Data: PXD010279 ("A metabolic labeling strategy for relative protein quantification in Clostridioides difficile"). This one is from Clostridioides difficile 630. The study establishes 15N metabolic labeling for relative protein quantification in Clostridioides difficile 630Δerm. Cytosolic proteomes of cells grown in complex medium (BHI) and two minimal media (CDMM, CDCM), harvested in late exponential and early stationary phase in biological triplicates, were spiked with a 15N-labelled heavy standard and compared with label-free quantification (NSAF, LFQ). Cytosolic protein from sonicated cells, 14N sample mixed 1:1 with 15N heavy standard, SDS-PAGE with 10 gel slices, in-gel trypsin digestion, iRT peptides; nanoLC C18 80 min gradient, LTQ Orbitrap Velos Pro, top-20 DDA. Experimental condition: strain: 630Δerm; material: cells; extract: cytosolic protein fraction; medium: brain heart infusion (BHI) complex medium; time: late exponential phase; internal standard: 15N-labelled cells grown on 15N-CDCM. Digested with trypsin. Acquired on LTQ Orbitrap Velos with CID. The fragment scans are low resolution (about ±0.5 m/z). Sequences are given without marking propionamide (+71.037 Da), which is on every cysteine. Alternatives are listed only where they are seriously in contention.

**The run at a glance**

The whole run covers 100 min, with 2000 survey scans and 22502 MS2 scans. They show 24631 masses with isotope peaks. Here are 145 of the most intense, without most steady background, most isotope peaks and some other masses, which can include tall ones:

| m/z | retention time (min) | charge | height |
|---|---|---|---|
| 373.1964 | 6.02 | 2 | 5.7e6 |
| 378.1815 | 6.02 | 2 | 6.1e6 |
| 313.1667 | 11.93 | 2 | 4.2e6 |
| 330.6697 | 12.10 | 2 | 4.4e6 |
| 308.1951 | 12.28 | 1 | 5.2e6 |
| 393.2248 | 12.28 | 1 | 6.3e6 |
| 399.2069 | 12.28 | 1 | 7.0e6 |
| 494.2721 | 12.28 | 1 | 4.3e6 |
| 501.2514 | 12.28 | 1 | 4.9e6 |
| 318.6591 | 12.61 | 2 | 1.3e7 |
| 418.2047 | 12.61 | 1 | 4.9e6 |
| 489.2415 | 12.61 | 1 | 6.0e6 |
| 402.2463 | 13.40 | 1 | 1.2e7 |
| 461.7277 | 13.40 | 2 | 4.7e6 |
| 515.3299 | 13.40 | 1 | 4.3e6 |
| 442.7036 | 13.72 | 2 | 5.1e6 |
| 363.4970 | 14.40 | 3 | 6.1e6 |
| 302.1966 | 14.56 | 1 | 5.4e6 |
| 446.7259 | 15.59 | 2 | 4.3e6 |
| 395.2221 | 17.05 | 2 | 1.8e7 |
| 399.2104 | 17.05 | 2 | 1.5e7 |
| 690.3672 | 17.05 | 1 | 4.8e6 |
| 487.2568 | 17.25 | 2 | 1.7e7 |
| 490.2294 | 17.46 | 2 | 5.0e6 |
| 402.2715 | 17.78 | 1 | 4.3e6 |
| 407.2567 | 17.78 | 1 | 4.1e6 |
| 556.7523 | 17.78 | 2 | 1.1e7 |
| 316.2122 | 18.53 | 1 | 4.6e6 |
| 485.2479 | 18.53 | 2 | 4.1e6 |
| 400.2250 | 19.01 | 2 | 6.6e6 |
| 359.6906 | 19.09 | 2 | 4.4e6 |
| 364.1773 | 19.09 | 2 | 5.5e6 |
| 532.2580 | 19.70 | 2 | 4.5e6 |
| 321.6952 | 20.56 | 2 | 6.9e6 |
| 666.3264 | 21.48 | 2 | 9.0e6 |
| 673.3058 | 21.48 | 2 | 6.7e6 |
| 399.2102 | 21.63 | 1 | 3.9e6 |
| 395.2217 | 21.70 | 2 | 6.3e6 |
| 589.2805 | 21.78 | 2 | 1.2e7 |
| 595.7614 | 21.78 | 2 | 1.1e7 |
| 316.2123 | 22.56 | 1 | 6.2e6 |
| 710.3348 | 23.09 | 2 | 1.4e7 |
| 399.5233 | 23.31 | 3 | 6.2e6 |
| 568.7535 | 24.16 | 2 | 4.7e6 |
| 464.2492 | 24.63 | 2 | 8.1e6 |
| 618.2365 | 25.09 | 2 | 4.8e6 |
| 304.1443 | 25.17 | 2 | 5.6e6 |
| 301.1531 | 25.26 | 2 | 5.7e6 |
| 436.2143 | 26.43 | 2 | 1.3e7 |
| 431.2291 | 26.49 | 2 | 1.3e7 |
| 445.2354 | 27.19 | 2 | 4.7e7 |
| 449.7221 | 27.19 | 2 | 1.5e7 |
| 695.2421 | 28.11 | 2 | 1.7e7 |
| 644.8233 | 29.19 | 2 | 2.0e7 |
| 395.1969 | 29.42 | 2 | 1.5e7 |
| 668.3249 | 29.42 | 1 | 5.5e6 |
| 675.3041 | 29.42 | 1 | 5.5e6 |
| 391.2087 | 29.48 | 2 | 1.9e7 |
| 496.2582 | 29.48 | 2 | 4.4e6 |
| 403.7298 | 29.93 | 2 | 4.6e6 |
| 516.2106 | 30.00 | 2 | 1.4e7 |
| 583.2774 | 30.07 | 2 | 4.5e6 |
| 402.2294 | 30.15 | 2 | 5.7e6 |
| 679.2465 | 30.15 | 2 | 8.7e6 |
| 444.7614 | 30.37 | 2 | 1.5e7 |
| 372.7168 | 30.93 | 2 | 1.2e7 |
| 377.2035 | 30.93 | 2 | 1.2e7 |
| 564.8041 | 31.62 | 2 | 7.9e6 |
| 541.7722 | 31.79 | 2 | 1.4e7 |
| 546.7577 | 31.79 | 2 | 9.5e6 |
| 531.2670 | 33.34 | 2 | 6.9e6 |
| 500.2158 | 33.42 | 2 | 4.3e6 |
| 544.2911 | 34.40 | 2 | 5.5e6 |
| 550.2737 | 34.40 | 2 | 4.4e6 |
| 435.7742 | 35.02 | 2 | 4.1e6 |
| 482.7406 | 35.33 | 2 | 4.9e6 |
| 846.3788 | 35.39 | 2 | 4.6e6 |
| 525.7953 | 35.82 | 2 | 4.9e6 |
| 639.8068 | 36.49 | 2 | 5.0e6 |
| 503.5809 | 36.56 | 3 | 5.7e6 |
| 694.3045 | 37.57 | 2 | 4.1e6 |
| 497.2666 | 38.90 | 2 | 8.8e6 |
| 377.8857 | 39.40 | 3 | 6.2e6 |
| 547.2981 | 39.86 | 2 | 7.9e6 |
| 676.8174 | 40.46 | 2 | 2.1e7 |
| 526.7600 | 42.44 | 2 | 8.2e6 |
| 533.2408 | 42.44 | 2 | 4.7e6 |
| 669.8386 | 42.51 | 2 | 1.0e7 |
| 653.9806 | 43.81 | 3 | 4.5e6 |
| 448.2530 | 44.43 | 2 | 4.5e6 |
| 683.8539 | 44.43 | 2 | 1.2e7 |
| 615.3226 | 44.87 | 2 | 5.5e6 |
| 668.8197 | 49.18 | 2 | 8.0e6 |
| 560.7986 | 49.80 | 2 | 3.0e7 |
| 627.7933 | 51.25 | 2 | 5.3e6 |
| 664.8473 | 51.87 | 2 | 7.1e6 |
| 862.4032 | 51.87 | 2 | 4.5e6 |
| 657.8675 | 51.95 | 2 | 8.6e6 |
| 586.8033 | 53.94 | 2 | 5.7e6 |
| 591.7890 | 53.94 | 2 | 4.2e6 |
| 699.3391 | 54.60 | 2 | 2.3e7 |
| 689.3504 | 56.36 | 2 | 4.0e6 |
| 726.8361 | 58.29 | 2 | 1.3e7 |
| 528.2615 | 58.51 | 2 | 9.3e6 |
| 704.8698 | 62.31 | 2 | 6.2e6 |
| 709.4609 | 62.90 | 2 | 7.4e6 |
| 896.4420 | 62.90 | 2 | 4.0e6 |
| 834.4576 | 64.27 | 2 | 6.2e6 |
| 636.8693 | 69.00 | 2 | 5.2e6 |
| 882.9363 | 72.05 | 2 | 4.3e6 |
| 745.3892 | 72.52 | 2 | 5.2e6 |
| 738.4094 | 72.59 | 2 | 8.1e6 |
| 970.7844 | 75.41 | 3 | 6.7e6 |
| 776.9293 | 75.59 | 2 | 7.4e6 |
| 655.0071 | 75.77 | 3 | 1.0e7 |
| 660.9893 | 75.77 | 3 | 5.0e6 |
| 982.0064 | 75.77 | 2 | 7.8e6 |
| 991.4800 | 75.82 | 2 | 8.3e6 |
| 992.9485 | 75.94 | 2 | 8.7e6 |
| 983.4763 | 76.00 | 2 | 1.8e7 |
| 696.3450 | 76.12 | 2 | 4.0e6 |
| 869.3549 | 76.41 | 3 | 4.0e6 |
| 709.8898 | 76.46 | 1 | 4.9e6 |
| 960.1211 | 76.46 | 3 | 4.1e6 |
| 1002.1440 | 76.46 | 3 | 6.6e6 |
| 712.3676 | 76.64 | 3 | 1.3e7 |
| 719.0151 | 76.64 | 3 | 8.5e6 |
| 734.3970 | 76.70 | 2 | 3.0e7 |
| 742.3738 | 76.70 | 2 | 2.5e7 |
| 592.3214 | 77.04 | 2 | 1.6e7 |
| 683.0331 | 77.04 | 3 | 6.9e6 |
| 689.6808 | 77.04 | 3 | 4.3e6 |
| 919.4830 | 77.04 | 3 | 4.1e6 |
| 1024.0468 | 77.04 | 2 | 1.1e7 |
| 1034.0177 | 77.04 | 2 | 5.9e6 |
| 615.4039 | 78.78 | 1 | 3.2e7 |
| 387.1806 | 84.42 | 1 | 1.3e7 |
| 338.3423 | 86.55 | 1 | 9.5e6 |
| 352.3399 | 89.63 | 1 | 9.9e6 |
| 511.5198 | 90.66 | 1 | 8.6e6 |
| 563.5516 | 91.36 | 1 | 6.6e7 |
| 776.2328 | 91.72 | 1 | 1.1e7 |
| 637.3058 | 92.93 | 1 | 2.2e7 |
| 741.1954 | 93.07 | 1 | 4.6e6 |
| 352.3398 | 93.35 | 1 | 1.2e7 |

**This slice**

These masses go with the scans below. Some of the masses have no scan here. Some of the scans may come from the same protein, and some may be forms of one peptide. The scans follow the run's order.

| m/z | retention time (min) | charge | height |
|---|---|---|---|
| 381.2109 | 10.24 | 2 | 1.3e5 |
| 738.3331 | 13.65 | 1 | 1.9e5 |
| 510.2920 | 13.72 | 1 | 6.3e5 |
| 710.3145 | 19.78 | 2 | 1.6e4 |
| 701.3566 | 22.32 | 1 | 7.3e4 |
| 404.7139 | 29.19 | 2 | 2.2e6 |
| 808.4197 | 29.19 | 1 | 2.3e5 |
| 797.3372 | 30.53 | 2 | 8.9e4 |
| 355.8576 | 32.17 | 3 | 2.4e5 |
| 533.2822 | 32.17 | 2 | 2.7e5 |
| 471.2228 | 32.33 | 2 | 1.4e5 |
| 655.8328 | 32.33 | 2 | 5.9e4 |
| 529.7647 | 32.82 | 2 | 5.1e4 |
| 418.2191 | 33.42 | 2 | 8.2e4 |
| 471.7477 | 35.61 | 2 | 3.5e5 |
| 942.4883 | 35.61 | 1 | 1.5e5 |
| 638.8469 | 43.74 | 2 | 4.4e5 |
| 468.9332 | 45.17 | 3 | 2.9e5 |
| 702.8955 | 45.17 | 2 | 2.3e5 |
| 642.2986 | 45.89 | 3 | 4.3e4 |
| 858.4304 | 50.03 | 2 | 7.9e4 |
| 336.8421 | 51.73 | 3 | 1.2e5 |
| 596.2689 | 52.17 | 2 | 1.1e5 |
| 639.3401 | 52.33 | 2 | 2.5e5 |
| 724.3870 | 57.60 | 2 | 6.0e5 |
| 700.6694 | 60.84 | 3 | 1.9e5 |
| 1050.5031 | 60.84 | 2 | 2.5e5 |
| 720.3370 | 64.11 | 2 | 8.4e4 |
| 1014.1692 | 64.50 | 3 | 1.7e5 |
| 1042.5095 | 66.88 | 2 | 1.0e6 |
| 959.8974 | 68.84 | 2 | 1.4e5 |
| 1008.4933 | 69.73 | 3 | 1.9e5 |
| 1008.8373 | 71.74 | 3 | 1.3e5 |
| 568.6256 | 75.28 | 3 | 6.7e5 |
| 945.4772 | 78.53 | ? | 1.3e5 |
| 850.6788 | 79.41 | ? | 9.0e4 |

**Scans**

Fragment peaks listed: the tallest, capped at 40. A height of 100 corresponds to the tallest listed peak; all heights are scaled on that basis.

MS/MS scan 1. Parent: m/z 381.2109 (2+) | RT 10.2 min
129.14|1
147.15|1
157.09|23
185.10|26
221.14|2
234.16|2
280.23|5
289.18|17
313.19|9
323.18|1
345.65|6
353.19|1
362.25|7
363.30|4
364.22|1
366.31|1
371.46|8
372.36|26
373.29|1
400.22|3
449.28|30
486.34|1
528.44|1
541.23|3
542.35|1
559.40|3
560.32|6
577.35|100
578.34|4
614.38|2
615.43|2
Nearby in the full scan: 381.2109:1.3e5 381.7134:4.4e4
Interpretation: ALQSGASK, probability 99%
Source protein: Argininosuccinate synthase (argG, Q186Z6)
Annotation: 577.35: y6; 449.28: y5; 185.10: b2; 372.36: precursor-H2O(2+); 157.09: a2; 289.18: y6(2+); 313.19: b3; 362.25: y4; 345.65: y7(2+); 560.32: y6-NH3; 280.23: y6-H2O(2+); 578.34: y6 13C; 559.40: y6-H2O; 400.22: b4; 615.43: b7; 234.16: y2; 147.15: y1

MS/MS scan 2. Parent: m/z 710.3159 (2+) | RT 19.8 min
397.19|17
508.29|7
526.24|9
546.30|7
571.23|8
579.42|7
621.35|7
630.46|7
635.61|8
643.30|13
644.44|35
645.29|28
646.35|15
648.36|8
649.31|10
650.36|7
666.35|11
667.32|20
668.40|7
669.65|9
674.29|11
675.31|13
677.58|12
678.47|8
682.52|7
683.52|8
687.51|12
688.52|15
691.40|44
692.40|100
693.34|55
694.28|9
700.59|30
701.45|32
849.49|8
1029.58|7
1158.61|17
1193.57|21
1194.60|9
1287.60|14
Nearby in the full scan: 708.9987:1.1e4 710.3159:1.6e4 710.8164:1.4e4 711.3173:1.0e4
Interpretation: LIDNN(+0.98)SNKEEEN, probability 55% or LIDN(+0.98)NSNKEEEN, probability 40%
Positional isomers that this scan does not fully resolve.
Source protein: Lysine--tRNA ligase (lysS, Q181F2)
Annotation for the leading candidate: 644.44: b11(2+); 701.45: precursor-H2O(2+); 1193.57: y10; 1158.61: b10; 1287.60: b11; 1194.60: y10 13C; 849.49: y7; 648.36: y5; 571.23: b5; 1029.58: b9

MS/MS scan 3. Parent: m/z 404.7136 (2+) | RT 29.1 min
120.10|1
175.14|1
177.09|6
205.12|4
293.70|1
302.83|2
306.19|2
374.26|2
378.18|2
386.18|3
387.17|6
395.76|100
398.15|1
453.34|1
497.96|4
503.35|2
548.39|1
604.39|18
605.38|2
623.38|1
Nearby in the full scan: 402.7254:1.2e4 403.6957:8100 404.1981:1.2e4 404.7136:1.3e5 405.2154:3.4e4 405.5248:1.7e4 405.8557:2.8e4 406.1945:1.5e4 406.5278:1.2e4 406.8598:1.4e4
Interpretation: GFTELNK, probability 98%
Source protein: ABC-type transport system, oligopeptide-family solute-binding protein (appA, Q183A6)
Annotation: 395.76: precursor-H2O(2+); 604.39: y5; 177.09: a2; 205.12: b2; 605.38: y5 13C; 503.35: y4; 374.26: y3; 306.19: b3; 120.10: imm F

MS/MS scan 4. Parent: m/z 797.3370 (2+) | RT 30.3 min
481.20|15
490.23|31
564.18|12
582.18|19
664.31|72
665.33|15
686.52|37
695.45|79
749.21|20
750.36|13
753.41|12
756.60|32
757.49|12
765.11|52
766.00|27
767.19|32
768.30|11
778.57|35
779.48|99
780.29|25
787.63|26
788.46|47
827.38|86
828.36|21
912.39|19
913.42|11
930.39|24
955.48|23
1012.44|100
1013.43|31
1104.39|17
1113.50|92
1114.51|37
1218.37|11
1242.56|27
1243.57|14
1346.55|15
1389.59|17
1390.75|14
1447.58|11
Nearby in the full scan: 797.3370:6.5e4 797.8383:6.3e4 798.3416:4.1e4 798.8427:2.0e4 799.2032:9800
Interpretation: GM(+15.99)FETGQYCNQTK, probability 99%
Source protein: ABC-type transport system, oligopeptide-family solute-binding protein (appA, Q183A6)
Annotation: 1012.44: y8; 1113.50: y9; 827.38: y6; 695.45: y11(2+); 664.31: y5; 788.46: precursor-H2O(2+); 1114.51: y9 13C; 767.19: b7; 1013.43: y8 13C; 490.23: y4; 1242.56: y10; 930.39: b8; 955.48: y7; 828.36: y6 13C; 749.21: b7-H2O; 912.39: b8-H2O; 582.18: b5; 1104.39: b9; 1389.59: y11; 481.20: b4; 665.33: y5 13C; 1346.55: b11; 1390.75: y11 13C; 1243.57: y10 13C; 564.18: b5-H2O; 768.30: b7 13C; 1447.58: b12; 913.42: b8-H2O 13C; 1218.37: b10

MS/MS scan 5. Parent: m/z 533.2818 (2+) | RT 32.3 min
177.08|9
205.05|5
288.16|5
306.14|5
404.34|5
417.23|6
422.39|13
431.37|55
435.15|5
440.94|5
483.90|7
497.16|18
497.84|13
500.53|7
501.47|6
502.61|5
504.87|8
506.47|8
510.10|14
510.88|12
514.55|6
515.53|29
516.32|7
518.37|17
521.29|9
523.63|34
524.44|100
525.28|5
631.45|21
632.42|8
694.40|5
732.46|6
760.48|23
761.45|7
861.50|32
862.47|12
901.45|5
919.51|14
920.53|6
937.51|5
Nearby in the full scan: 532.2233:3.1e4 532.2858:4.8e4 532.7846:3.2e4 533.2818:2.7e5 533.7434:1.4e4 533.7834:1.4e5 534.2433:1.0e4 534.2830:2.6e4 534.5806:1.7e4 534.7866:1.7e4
Against scan 3, the neutral mass is about 257.14 Da heavier. Shared peaks include that scan's b2 and b3. Shifted by that mass: that scan's y3 to 631.45 (y5 here), y4 to 760.48 (y6 here), y5 to 861.50 (y7 here).
Interpretation: GFTELNKEK, probability 99%
Source protein: ABC-type transport system, oligopeptide-family solute-binding protein (appA, Q183A6)
Annotation: 524.44: precursor-H2O(2+); 431.37: y7(2+); 861.50: y7; 760.48: y6; 631.45: y5; 518.37: y4; 919.51: b8; 422.39: y7-H2O(2+); 862.47: y7 13C; 177.08: a2; 632.42: y5 13C; 504.87: y8(2+); 761.45: y6 13C; 920.53: b8 13C; 417.23: b4-H2O; 205.05: b2; 306.14: b3; 404.34: y3; 288.16: b3-H2O; 435.15: b4; 901.45: b8-H2O

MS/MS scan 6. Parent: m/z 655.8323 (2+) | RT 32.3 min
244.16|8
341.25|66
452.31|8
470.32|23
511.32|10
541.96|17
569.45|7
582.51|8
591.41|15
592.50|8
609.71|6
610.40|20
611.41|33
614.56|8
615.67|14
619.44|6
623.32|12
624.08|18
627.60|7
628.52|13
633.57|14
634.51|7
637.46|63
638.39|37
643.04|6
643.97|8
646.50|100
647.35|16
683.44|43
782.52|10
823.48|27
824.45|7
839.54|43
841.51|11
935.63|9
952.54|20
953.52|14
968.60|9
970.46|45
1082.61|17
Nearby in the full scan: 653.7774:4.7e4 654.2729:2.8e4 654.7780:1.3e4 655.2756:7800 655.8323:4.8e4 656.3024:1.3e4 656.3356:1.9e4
Interpretation: EVNEGVNVEPPK, probability 99%
Source protein: DNA recombination protein Tn1549-like,CTn5-Orf24 (CD630_18650, Q187H6)
Annotation: 646.50: precursor-H2O(2+); 341.25: y3; 970.46: b9; 683.44: y6; 839.54: y8; 823.48: b8-H2O; 470.32: y4; 610.40: b6-H2O; 952.54: b9-H2O; 541.96: y10(2+); 1082.61: y10; 591.41: y11(2+); 841.51: b8; 511.32: b5-H2O; 782.52: y7; 968.60: y9; 244.16: y2; 452.31: y4-H2O; 582.51: y11-H2O(2+); 569.45: y5

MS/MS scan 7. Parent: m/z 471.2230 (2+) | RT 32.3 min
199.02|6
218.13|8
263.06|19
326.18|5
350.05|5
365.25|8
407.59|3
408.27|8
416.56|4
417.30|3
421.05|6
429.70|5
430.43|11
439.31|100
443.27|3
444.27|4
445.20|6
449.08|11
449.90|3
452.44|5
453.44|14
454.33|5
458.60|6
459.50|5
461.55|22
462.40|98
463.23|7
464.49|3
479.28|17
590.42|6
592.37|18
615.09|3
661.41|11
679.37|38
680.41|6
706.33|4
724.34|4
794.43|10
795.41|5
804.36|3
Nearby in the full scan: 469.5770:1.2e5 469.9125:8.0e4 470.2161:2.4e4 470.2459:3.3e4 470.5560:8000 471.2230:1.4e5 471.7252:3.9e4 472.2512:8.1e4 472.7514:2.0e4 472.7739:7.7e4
Interpretation: M(+15.99)DSINFAK, probability 99%
Source protein: M18 family aminopeptidase (CD630_03290, Q18D72)
Annotation: 462.40: precursor-H2O(2+); 679.37: y6; 263.06: b2; 592.37: y5; 479.28: y4; 661.41: y6-H2O; 794.43: y7; 218.13: y2; 365.25: y3; 445.20: b4-H2O; 680.41: y6 13C; 350.05: b3; 724.34: b6; 706.33: b6-H2O

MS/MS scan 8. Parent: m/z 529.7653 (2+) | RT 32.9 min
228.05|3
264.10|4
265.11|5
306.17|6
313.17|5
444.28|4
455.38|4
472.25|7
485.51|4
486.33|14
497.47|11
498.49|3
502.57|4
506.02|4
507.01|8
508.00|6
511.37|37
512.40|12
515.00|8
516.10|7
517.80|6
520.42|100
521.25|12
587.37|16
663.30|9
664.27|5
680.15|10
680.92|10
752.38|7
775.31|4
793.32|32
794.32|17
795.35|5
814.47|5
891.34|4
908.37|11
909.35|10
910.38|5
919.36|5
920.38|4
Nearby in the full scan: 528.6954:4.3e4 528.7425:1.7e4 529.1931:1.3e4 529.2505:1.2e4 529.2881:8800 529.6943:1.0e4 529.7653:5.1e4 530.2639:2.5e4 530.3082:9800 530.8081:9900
Interpretation: DENIANINR, probability 90%
Source protein: DNA recombination protein Tn1549-like,CTn5-Orf24 (CD630_18650, Q187H6)
Annotation: 520.42: precursor-H2O(2+); 587.37: y5; 472.25: b4; 752.38: b7-H2O; 814.47: y7; 444.28: a4

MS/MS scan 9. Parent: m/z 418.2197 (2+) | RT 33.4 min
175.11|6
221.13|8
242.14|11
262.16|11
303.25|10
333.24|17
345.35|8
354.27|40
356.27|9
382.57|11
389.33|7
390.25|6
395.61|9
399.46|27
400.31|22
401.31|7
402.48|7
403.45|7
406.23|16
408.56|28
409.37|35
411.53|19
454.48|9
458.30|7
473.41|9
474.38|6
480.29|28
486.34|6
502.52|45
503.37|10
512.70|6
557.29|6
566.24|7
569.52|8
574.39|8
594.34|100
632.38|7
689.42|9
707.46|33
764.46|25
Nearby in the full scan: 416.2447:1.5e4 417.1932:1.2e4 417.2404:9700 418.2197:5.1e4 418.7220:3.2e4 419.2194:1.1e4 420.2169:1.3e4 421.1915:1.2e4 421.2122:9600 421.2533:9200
Interpretation: AGINFADK, probability 99%
Source protein: Glycogen synthase (glgA, Q18A79)
Annotation: 594.34: y5; 354.27: y6(2+); 409.37: precursor-H2O(2+); 707.46: y6; 480.29: y4; 764.46: y7; 333.24: y3; 262.16: y2; 242.14: b3; 689.42: b7; 356.27: b4; 574.39: b6; 486.34: b5-NH3; 557.29: b6-NH3

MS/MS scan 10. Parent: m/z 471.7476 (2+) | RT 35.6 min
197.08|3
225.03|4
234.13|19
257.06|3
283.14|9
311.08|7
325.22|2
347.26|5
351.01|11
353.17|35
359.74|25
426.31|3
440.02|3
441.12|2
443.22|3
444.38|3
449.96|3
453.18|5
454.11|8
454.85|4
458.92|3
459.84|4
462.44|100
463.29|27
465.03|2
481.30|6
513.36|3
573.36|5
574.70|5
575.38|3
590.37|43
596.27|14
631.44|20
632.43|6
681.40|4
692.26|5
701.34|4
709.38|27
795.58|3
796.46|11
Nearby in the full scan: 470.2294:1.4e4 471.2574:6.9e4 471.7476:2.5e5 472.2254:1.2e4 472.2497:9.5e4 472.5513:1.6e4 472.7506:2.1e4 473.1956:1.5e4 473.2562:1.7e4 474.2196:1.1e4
Interpretation: (-17.03)-QIQQDISK, probability 99%
Source protein: ABC-type transport system, oligopeptide-family solute-binding protein (appA, Q183A6)
Annotation: 590.37: y5; 353.17: b3; 709.38: b6; 359.74: y6(2+); 234.13: y2; 596.27: b5; 796.46: b7; 481.30: b4; 692.26: b6-NH3; 573.36: y5-NH3; 347.26: y3; 701.34: y6-NH3; 225.03: b2; 681.40: a6; 197.08: a2; 325.22: a3

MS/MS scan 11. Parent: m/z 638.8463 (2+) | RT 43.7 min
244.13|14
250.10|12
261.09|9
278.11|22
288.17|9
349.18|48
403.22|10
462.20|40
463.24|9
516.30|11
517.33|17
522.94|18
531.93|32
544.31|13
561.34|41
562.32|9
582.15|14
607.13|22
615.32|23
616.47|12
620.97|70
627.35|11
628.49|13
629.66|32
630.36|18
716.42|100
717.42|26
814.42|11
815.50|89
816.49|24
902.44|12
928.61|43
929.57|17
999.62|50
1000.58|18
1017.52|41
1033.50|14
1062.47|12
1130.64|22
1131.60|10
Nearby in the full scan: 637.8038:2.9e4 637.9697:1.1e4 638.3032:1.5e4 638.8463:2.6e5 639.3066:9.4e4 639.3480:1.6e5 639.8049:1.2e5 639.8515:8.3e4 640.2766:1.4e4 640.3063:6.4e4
Interpretation: NYALVAQQELK, probability 99%
Source protein: ABC-type transport system, oligopeptide-family solute-binding protein (appA, Q183A6)
Annotation: 716.42: y6; 815.50: y7; 999.62: y9; 349.18: b3; 928.61: y8; 1017.52: b9; 561.34: b5; 462.20: b4; 629.66: precursor-H2O(2+); 717.42: y6 13C; 816.49: y7 13C; 615.32: b6-NH3; 278.11: b2; 1130.64: b10; 1000.58: y9 13C; 929.57: y8 13C; 517.33: y4; 582.15: y10(2+); 544.31: b5-NH3; 250.10: a2; 616.47: b6-NH3 13C; 627.35: y5-H2O; 1131.60: b10 13C; 261.09: b2-NH3; 562.32: b5 13C; 463.24: b4 13C

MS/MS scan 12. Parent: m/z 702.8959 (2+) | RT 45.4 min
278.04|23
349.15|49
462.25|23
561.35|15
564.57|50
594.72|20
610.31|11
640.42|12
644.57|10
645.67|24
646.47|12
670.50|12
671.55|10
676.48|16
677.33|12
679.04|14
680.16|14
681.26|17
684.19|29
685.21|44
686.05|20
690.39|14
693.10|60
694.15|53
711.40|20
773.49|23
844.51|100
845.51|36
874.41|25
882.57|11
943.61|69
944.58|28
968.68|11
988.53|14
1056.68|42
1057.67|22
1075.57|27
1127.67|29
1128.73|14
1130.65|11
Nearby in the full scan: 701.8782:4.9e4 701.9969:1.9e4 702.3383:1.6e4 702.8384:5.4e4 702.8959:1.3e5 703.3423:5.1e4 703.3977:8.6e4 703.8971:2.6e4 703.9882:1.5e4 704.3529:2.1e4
Against scan 11, this peptide measures about 128.10 Da heavier. The peaks in common include that scan's b2, b3, b4, b5 and b10. Moved by the same mass: that scan's y6 to 844.51 (y7 here), y7 to 943.61 (y8 here), y8 to 1056.68 (y9 here), y9 to 1127.67 (y10 here).
Interpretation: NYALVAQQELKK, probability 99%
Source protein: ABC-type transport system, oligopeptide-family solute-binding protein (appA, Q183A6)
Annotation: 844.51: y7; 943.61: y8; 564.57: y10(2+); 349.15: b3; 1056.68: y9; 845.51: y7 13C; 1127.67: y10; 944.58: y8 13C; 462.25: b4; 773.49: y6; 278.04: b2; 1057.67: y9 13C; 561.35: b5; 1128.73: y10 13C; 1130.65: b10

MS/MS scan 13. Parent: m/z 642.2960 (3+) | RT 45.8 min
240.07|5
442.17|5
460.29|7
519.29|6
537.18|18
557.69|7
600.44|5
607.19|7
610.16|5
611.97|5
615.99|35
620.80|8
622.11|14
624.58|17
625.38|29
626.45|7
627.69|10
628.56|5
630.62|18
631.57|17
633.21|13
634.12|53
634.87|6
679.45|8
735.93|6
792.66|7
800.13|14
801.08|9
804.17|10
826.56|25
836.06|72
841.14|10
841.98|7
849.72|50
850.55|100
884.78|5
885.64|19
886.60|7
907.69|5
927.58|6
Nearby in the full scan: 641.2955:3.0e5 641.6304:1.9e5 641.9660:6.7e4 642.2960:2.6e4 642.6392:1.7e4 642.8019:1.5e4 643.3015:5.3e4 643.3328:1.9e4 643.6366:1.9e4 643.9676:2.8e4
Interpretation: no peptide assigned

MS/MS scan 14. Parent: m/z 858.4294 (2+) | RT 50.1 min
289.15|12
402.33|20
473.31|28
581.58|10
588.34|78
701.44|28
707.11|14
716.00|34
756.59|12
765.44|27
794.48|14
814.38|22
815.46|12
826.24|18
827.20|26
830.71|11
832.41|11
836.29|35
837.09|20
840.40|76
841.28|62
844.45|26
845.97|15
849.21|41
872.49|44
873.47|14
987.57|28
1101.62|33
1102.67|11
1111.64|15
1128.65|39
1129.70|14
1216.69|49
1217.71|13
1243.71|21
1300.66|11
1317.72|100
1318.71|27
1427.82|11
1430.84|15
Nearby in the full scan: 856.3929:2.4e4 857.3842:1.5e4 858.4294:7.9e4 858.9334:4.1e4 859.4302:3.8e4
Interpretation: VSVITDNDGNIDALNR, probability 99%
Source protein: DNA recombination protein Tn1549-like,CTn5-Orf24 (CD630_18650, Q187H6)
Annotation: 1317.72: y12; 588.34: y5; 1216.69: y11; 872.49: y8; 849.21: precursor-H2O(2+); 1128.65: b11; 716.00: y13(2+); 1101.62: y10; 701.44: y6; 987.57: y9; 473.31: y4; 1318.71: y12 13C; 765.44: y14(2+); 844.45: b8; 1243.71: b12; 402.33: y3; 1111.64: b11-NH3; 1430.84: y13; 1129.70: b11 13C; 707.11: y13-H2O(2+); 873.47: y8 13C; 1217.71: y11 13C; 756.59: y14-H2O(2+); 289.15: y2; 1427.82: b14; 1102.67: y10 13C; 1300.66: y12-NH3

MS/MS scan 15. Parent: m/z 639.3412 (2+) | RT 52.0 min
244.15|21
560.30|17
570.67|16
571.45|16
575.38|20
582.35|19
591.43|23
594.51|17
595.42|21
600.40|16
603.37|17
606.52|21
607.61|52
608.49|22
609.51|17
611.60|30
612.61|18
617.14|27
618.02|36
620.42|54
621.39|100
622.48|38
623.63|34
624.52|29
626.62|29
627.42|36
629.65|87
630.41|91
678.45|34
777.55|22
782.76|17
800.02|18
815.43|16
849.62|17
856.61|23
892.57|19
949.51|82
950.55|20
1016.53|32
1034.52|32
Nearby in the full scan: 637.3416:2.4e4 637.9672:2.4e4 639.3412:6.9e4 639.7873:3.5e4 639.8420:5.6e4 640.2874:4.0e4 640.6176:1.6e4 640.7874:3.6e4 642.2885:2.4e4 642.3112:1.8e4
Interpretation: TGGLGDVSYALPK, probability 99%
Source protein: Glycogen synthase (glgA, Q18A79)
Annotation: 630.41: precursor-H2O(2+); 949.51: y9; 678.45: y6; 1016.53: b11-H2O; 1034.52: b11; 591.43: y5; 777.55: y7; 244.15: y2; 950.55: y9 13C; 582.35: b7-H2O; 892.57: y8; 560.30: y11(2+); 600.40: b7

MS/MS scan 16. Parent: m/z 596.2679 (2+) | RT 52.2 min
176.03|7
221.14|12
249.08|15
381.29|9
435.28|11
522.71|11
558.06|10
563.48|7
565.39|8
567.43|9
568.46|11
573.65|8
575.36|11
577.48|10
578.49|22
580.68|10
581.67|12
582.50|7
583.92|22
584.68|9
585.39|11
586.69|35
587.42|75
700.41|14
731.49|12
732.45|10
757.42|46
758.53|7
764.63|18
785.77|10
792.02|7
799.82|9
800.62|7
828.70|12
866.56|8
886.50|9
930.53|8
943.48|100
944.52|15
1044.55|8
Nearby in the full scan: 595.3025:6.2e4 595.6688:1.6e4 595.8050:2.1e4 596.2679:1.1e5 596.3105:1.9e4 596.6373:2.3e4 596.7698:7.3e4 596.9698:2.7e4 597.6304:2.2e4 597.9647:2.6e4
Interpretation: FTGEGN(+0.98)GFSFK, probability 98%
Source protein: Glycogen synthase (glgA, Q18A79)
Annotation: 943.48: y9; 587.42: precursor-H2O(2+); 757.42: y7; 249.08: b2; 944.52: y9 13C; 700.41: y6; 221.14: a2; 522.71: y10(2+); 585.39: y5; 435.28: b4; 567.43: y5-H2O; 381.29: y3; 886.50: y8; 1044.55: y10; 758.53: y7 13C

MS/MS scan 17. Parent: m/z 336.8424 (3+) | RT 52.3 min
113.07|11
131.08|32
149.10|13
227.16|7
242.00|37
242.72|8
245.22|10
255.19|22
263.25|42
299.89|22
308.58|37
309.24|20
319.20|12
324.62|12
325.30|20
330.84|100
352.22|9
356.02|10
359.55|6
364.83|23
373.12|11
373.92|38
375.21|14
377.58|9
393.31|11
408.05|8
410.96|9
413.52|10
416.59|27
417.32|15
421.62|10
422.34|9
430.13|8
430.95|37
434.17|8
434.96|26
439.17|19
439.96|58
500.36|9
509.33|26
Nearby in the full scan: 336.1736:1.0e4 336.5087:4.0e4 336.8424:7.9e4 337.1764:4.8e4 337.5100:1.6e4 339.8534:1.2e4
Interpretation: unknown

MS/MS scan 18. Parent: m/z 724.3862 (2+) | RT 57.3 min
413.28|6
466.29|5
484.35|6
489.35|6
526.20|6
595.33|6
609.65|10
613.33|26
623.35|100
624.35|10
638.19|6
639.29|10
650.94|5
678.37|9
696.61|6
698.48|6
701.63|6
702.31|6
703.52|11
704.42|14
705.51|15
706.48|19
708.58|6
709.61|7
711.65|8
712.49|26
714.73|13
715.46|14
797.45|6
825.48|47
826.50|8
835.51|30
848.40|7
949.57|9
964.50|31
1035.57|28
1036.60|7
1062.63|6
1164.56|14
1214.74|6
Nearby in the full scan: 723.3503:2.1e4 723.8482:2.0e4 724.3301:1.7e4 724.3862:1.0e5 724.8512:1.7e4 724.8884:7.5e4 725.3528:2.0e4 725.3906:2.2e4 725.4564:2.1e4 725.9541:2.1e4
Interpretation: IGIEAEIVPYESK, probability 99%
Source protein: ABC-type transport system, oligopeptide-family solute-binding protein (appA, Q183A6)
Annotation: 623.35: y5; 825.48: b8; 964.50: y8; 835.51: y7; 1035.57: y9; 613.33: b6; 704.42: y6-H2O; 1164.56: y10; 715.46: precursor-H2O(2+); 639.29: y11(2+); 624.35: y5 13C; 826.50: b8 13C; 1036.60: y9 13C; 595.33: b6-H2O; 698.48: a7; 1214.74: b11; 526.20: y4; 797.45: a8; 484.35: b5; 413.28: b4; 466.29: b5-H2O

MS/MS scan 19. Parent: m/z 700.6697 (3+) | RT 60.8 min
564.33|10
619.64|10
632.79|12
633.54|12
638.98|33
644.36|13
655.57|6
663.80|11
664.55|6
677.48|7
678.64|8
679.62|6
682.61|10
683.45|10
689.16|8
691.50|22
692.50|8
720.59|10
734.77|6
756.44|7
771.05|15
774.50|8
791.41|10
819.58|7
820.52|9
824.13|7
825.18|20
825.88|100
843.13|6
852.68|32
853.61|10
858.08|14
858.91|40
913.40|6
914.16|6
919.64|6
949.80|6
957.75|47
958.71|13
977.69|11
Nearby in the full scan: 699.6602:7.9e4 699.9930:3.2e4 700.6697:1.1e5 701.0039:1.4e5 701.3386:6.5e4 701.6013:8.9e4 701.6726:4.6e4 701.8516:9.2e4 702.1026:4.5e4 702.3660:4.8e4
Interpretation: DAPIYTIDYEQNLM(+15.99)AAQK, probability 99%
Source protein: ABC-type transport system, oligopeptide-family solute-binding protein (appA, Q183A6)
Annotation: 957.75: y16(2+); 852.68: y14(2+); 771.05: y13(2+); 663.80: y11(2+); 977.69: b17(2+); 791.41: y7; 720.59: y12(2+); 564.33: y5; 774.50: b7; 677.48: y6; 756.44: b7-H2O; 919.64: y8; 913.40: b16(2+)

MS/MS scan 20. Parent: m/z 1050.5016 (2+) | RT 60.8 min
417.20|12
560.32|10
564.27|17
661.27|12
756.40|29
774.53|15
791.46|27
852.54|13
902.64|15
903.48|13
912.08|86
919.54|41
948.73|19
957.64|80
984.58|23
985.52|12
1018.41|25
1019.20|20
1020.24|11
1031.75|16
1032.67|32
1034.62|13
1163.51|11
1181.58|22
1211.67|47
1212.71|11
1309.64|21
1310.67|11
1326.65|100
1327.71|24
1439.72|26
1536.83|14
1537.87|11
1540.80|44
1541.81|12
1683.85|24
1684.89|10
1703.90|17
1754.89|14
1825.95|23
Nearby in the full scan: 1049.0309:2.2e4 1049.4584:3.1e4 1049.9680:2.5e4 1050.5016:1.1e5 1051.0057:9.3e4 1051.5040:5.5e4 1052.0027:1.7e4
Same neutral mass as scan 19, at another charge and at about the same time. Shared peaks include that scan's b7, y5, y7, y8, y14(2+) and y16(2+).
Interpretation: DAPIYTIDYEQNLM(+15.99)AAQK, probability 99%
Source protein: ABC-type transport system, oligopeptide-family solute-binding protein (appA, Q183A6)
Annotation: 1326.65: y11; 957.64: y16(2+); 1211.67: y10; 1540.80: y13; 919.54: y8; 756.40: b7-H2O; 791.46: y7; 1439.72: y12; 1683.85: b14; 1327.71: y11 13C; 1825.95: b16; 1181.58: b10; 1309.64: b11; 948.73: y16-H2O(2+); 564.27: y5; 1703.90: y14; 774.53: b7; 1536.83: b13; 1754.89: b15; 852.54: y14(2+); 1034.62: b9-H2O; 417.20: y4; 661.27: b6; 1541.81: y13 13C; 1163.51: b10-H2O; 1212.71: y10 13C; 1537.87: b13 13C; 1310.67: b11 13C; 1684.89: b14 13C; 560.32: b5

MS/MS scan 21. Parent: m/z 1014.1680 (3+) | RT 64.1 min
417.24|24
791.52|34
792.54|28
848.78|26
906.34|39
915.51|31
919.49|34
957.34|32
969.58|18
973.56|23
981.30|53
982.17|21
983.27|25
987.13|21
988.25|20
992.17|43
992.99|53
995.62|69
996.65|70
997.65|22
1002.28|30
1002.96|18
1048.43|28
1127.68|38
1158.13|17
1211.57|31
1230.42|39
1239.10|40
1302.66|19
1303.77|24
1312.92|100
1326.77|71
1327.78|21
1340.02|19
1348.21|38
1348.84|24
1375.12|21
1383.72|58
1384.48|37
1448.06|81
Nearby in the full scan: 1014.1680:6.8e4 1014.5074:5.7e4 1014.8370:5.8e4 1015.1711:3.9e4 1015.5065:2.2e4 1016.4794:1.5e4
Against scan 20, the neutral mass is about 940.49 Da heavier. The peaks in common include scan 20's y4, y7, y8, y10, y11 and y16(2+).
Interpretation: QIQQDISKDAPIYTIDYEQNLM(+15.99)AAQK, probability 99%
Source protein: ABC-type transport system, oligopeptide-family solute-binding protein (appA, Q183A6)
Annotation: 1312.92: b22(2+); 1448.06: b25(2+); 1326.77: y11; 1383.72: b24(2+); 992.99: y17(2+); 1239.10: b21(2+); 1348.21: b23(2+); 1127.68: b10; 919.49: y8; 791.52: y7; 957.34: y16(2+); 1211.57: y10; 915.51: b16(2+); 1048.43: y9; 417.24: y4; 1303.77: b22-H2O(2+); 1375.12: b24-H2O(2+) or b24-NH3(2+); 1327.78: y11 13C; 1158.13: y20(2+)

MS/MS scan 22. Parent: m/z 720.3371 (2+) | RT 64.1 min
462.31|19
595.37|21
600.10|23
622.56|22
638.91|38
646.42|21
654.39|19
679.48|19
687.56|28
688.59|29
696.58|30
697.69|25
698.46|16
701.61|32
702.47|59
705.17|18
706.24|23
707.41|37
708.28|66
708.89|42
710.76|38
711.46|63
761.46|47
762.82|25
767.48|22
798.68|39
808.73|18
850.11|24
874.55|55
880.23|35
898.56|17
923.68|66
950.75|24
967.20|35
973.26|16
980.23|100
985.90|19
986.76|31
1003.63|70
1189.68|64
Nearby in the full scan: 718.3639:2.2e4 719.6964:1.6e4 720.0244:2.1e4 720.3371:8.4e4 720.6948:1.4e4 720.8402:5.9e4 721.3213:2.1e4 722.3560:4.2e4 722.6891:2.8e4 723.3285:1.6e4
Interpretation: YSN(+0.98)AEIDALWEK, probability 98%
Source protein: ABC-type transport system, oligopeptide-family solute-binding protein (appA, Q183A6)
Annotation: 1003.63: y8; 1189.68: y10; 711.46: precursor-H2O(2+); 874.55: y7; 761.46: y6; 638.91: y11(2+); 595.37: y10(2+); 646.42: y5; 462.31: y3; 679.48: b6

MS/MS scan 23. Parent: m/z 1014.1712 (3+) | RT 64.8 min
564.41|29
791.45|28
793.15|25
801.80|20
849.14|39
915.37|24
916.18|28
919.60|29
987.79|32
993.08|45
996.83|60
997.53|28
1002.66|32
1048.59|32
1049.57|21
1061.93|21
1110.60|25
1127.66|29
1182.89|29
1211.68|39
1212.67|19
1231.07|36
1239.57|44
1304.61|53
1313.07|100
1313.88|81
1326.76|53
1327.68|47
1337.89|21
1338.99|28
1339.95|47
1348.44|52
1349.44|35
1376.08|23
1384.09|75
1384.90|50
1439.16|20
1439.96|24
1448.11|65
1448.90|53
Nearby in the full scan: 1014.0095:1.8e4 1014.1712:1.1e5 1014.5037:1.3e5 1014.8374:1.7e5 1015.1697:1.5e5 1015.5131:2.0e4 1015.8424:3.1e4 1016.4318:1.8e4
Same precursor as scan 21. Recurring here: that scan's b24(2+), b25(2+), y7, y8, y9, y10, y11 and y17(2+).
Interpretation: QIQQDISKDAPIYTIDYEQNLM(+15.99)AAQK, probability 99%
Source protein: ABC-type transport system, oligopeptide-family solute-binding protein (appA, Q183A6)
Annotation: 1313.07: b22(2+); 1384.09: b24(2+); 1448.11: b25(2+); 1326.76: y11; 1348.44: b23(2+); 1327.68: y11 13C; 993.08: y17(2+); 1239.57: b21(2+); 1211.68: y10; 1048.59: y9; 919.60: y8; 1127.66: b10; 564.41: y5; 1182.89: b20(2+); 791.45: y7; 1110.60: b10-NH3; 915.37: b16(2+); 1337.89: b12; 1049.57: y9 13C; 1061.93: b18(2+); 801.80: b14(2+); 1212.67: y10 13C

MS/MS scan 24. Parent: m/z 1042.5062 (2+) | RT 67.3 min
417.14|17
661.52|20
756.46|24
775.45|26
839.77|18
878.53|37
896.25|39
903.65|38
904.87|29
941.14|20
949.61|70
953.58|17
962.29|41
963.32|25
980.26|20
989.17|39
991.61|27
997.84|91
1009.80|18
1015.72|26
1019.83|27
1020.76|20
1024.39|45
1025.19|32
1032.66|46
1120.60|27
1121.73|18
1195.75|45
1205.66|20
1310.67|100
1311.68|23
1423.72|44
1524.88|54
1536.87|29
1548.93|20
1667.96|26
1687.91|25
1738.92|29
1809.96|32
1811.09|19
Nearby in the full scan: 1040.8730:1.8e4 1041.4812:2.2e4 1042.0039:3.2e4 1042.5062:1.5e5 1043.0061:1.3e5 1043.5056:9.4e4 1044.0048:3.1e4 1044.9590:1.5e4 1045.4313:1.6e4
Against scan 19, this peptide measures about 15.99 Da lighter. Moved by the same mass, divided by the ion's charge: scan 19's y7 to 775.45, y8 to 903.65, y16(2+) to 949.61.
Interpretation: DAPIYTIDYEQNLMAAQK, probability 99%
Source protein: ABC-type transport system, oligopeptide-family solute-binding protein (appA, Q183A6)
Annotation: 1310.67: y11; 949.61: y16(2+); 1524.88: y13; 1032.66: y9; 1195.75: y10; 1423.72: y12 or b12; 903.65: y8; 1809.96: b16; 1738.92: b15; 1536.87: b13; 1667.96: b14; 775.45: y7; 1687.91: y14; 756.46: b7-H2O; 1311.68: y11 13C; 661.52: y6 or b6; 1811.09: b16 13C

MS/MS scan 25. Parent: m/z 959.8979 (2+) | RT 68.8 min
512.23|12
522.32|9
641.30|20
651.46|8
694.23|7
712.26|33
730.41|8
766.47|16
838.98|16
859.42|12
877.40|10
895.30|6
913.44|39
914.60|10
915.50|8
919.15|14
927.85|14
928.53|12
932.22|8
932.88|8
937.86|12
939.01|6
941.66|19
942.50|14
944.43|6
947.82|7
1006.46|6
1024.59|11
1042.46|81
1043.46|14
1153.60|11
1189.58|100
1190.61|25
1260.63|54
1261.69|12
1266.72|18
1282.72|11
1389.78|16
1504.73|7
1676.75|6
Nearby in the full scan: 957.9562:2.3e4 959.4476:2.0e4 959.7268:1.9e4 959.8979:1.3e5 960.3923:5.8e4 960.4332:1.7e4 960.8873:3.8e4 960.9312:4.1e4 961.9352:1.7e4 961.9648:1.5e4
Interpretation: ELGDDEAFEM(+15.99)DEDFLK, probability 99%
Source protein: Lysine--tRNA ligase (lysS, Q181F2)
Annotation: 1189.58: y9; 1042.46: y8; 1260.63: y10; 913.44: y7; 712.26: b7-H2O; 1190.61: y9 13C; 641.30: b6-H2O; 766.47: y6; 838.98: y14(2+); 1389.78: y11; 1043.46: y8 13C; 1261.69: y10 13C; 512.23: b5-H2O; 859.42: b8-H2O; 1153.60: b10; 1024.59: y8-H2O; 877.40: b8; 914.60: y7 13C; 522.32: y4; 651.46: y5; 730.41: b7; 1504.73: y12; 1006.46: b9; 1676.75: y14

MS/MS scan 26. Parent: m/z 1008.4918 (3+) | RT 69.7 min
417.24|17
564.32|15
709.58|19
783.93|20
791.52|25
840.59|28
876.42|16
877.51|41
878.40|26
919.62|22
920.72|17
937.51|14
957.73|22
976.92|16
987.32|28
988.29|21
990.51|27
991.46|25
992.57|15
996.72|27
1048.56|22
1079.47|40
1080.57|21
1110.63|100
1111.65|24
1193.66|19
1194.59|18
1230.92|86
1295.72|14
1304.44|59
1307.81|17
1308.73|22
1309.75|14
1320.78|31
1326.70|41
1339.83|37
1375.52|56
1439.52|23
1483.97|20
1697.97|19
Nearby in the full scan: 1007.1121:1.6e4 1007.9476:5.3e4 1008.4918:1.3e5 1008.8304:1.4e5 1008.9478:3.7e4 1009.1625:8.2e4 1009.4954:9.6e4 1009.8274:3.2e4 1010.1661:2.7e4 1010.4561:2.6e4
Against scan 21, the neutral mass is about 17.03 Da lighter. The peaks in common include that scan's y4, y7, y8, y9, y11 and y16(2+). Moved by the same mass, divided by the ion's charge: that scan's b10 to 1110.63, b21(2+) to 1230.92, b22(2+) to 1304.44, b23(2+) to 1339.83, b24(2+) to 1375.52.
Interpretation: (-17.03)-QIQQDISKDAPIYTIDYEQNLM(+15.99)AAQK, probability 99%
Source protein: ABC-type transport system, oligopeptide-family solute-binding protein (appA, Q183A6)
Annotation: 1110.63: b10; 1230.92: b21(2+); 1304.44: b22(2+); 1375.52: b24(2+); 1326.70: y11; 1339.83: b23(2+); 1320.78: b12; 840.59: b15-H2O(2+); 791.52: y7; 1111.65: b10 13C; 1439.52: b25(2+); 957.73: y16(2+); 1308.73: y11-H2O; 1048.56: y9; 919.62: y8; 783.93: b14-H2O(2+); 1483.97: b13; 1697.97: b15; 1193.66: y10-H2O; 709.58: b6; 1194.59: y10-H2O 13C; 417.24: y4; 564.32: y5; 1309.75: y11-H2O 13C

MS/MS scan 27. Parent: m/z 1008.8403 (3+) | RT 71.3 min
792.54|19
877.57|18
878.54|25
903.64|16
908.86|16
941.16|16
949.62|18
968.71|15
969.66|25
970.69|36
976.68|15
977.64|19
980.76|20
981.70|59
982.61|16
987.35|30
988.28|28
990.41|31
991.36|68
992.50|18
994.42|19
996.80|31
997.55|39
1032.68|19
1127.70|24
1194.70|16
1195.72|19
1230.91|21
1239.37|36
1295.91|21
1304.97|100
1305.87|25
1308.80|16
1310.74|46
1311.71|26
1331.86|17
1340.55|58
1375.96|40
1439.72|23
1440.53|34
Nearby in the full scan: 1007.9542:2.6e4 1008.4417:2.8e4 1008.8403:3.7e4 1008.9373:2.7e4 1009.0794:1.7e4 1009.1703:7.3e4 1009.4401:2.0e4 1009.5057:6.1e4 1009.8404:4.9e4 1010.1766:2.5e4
Against scan 21, the neutral mass is about 15.98 Da lighter. The peaks in common include scan 21's b10 and b21(2+). Moved by the same mass, divided by the ion's charge: that scan's b22(2+) to 1304.97, b23(2+) to 1340.55, b24(2+) to 1375.96, y8 to 903.64, y9 to 1032.68.
Interpretation: QIQQDISKDAPIYTIDYEQNLMAAQK, probability 90%
Source protein: ABC-type transport system, oligopeptide-family solute-binding protein (appA, Q183A6)
Annotation: 1304.97: b22(2+); 1340.55: b23(2+); 1310.74: y11; 1375.96: b24(2+); 1239.37: b21(2+); 996.80: b17(2+); 1311.71: y11 13C; 1127.70: b10; 1439.72: b25(2+) or y25-H2O(2+); 792.54: b14-H2O(2+); 1032.68: y9; 1195.72: y10; 949.62: y16(2+); 903.64: y8

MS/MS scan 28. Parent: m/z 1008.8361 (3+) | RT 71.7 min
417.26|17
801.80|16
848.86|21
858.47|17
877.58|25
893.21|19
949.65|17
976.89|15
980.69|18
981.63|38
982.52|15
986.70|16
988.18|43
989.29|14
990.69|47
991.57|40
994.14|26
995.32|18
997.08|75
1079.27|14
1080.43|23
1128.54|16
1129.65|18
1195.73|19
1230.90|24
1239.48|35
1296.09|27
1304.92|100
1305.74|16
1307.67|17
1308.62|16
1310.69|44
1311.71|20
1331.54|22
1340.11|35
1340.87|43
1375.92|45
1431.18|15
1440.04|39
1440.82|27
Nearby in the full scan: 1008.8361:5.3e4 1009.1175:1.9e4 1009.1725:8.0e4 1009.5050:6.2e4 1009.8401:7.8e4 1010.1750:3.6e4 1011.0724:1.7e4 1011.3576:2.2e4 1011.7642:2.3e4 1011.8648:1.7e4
The same precursor as scan 27 and at about the same time. Recurring here: that scan's b17(2+), b21(2+), b22(2+), b23(2+), b24(2+), y10, y11 and y16(2+).
Interpretation: QIQQDISKDAPIYTIDYEQNLMAAQK, probability 90%
Source protein: ABC-type transport system, oligopeptide-family solute-binding protein (appA, Q183A6)
Annotation: 1304.92: b22(2+); 997.08: b17(2+); 1375.92: b24(2+); 1310.69: y11; 988.18: b17-H2O(2+); 1440.04: b25(2+); 1340.11: b23(2+); 1239.48: b21(2+); 1296.09: b22-NH3(2+) or b22-H2O(2+); 1331.54: b23-H2O(2+) or b23-NH3(2+); 848.86: b15-H2O(2+); 1311.71: y11 13C; 1195.73: y10; 417.26: y4; 949.65: y16(2+); 801.80: b14(2+); 1431.18: b25-NH3(2+) or b25-H2O(2+)

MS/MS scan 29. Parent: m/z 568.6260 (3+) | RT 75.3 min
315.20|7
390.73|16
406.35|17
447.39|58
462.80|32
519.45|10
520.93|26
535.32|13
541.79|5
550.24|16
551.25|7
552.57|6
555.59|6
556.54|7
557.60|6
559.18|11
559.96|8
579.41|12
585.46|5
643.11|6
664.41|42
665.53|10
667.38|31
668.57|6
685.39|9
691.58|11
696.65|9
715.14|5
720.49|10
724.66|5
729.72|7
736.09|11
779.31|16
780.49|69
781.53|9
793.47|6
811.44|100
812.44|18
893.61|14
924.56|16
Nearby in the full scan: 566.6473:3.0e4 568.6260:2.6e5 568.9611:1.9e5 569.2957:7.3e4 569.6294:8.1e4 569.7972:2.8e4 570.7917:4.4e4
Interpretation: DAKPSPAILFEDWSK, probability 99%
Source protein: ABC-type transport system, oligopeptide-family solute-binding protein (appA, Q183A6)
Annotation: 811.44: y6; 780.49: b8; 447.39: b9(2+); 664.41: y5; 462.80: y7(2+); 667.38: b7; 520.93: b10(2+); 812.44: y6 13C; 406.35: y6(2+); 390.73: b8(2+); 779.31: b14(2+); 924.56: y7; 893.61: b9; 535.32: y4; 579.41: b6-NH3; 736.09: b13(2+); 519.45: y8(2+); 665.53: y5 13C; 781.53: b8 13C; 315.20: b3; 643.11: b12(2+); 793.47: y6-H2O; 668.57: b7 13C; 585.46: b11(2+)

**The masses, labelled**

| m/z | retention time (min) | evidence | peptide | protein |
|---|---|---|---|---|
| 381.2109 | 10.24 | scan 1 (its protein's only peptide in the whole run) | ALQSGASK | argG (rests on one peptide) |
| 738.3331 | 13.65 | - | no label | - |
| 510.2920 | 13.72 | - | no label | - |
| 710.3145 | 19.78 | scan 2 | LIDNN(+0.98)SNKEEEN (site uncertain) | lysS |
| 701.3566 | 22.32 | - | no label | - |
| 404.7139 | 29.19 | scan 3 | GFTELNK | appA |
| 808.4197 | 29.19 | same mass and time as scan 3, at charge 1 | GFTELNK | appA |
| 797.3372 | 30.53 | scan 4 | GM(+15.99)FETGQYCNQTK | appA |
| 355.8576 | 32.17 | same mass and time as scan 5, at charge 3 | GFTELNKEK | appA |
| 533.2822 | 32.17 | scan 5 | GFTELNKEK | appA |
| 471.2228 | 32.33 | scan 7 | M(+15.99)DSINFAK | M18 family aminopeptidase (Q18D72) |
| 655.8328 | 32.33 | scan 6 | EVNEGVNVEPPK | DNA recombination protein Tn1549-like,CTn5-Orf24 (Q187H6) |
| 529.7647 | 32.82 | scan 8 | DENIANINR | DNA recombination protein Tn1549-like,CTn5-Orf24 (Q187H6) |
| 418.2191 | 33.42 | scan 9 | AGINFADK | glgA |
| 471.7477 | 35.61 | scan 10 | (-17.03)-QIQQDISK | appA |
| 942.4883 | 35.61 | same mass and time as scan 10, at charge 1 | (-17.03)-QIQQDISK | appA |
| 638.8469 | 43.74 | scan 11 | NYALVAQQELK | appA |
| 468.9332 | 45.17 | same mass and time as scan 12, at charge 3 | NYALVAQQELKK | appA |
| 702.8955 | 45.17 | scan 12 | NYALVAQQELKK | appA |
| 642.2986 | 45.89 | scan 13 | no label | - |
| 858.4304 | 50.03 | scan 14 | VSVITDNDGNIDALNR | DNA recombination protein Tn1549-like,CTn5-Orf24 (Q187H6) |
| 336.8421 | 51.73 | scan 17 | no label | - |
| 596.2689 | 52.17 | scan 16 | FTGEGN(+0.98)GFSFK | glgA |
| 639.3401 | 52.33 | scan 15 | TGGLGDVSYALPK | glgA |
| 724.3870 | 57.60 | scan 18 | IGIEAEIVPYESK | appA |
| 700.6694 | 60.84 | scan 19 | DAPIYTIDYEQNLM(+15.99)AAQK | appA |
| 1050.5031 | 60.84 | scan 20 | DAPIYTIDYEQNLM(+15.99)AAQK | appA |
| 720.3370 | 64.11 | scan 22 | YSN(+0.98)AEIDALWEK | appA |
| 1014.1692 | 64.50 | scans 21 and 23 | QIQQDISKDAPIYTIDYEQNLM(+15.99)AAQK | appA |
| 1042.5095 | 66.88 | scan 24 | DAPIYTIDYEQNLMAAQK | appA |
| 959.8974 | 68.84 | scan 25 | ELGDDEAFEM(+15.99)DEDFLK | lysS |
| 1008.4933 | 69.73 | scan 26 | (-17.03)-QIQQDISKDAPIYTIDYEQNLM(+15.99)AAQK | appA |
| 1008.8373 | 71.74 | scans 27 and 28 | QIQQDISKDAPIYTIDYEQNLMAAQK | appA |
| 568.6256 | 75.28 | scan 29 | DAKPSPAILFEDWSK | appA |
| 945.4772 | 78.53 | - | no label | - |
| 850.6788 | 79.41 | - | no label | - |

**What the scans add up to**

- Scans 2 and 25: 2 peptides of Lysine--tRNA ligase (lysS, Q181F2). These scans cover residues 443-458 and 498-509 of its 509 residues.
- Scans 3, 4, 5, 10, 11, 12, 18, 19, 20, 21, 22, 23, 24, 26, 27, 28 and 29: 11 peptides of ABC-type transport system, oligopeptide-family solute-binding protein (appA, Q183A6). These scans cover residues 374-398, 429-462, 469-494 and 501-515 of its 519 residues.
- Scans 6, 8 and 14: 3 peptides of DNA recombination protein Tn1549-like,CTn5-Orf24 (CD630_18650, Q187H6). These scans cover residues 77-88, 216-224 and 427-442 of its 540 residues.
- Scans 9, 15 and 16: 3 peptides of Glycogen synthase (glgA, Q18A79). These scans cover residues 16-28, 207-214 and 416-426 of its 480 residues.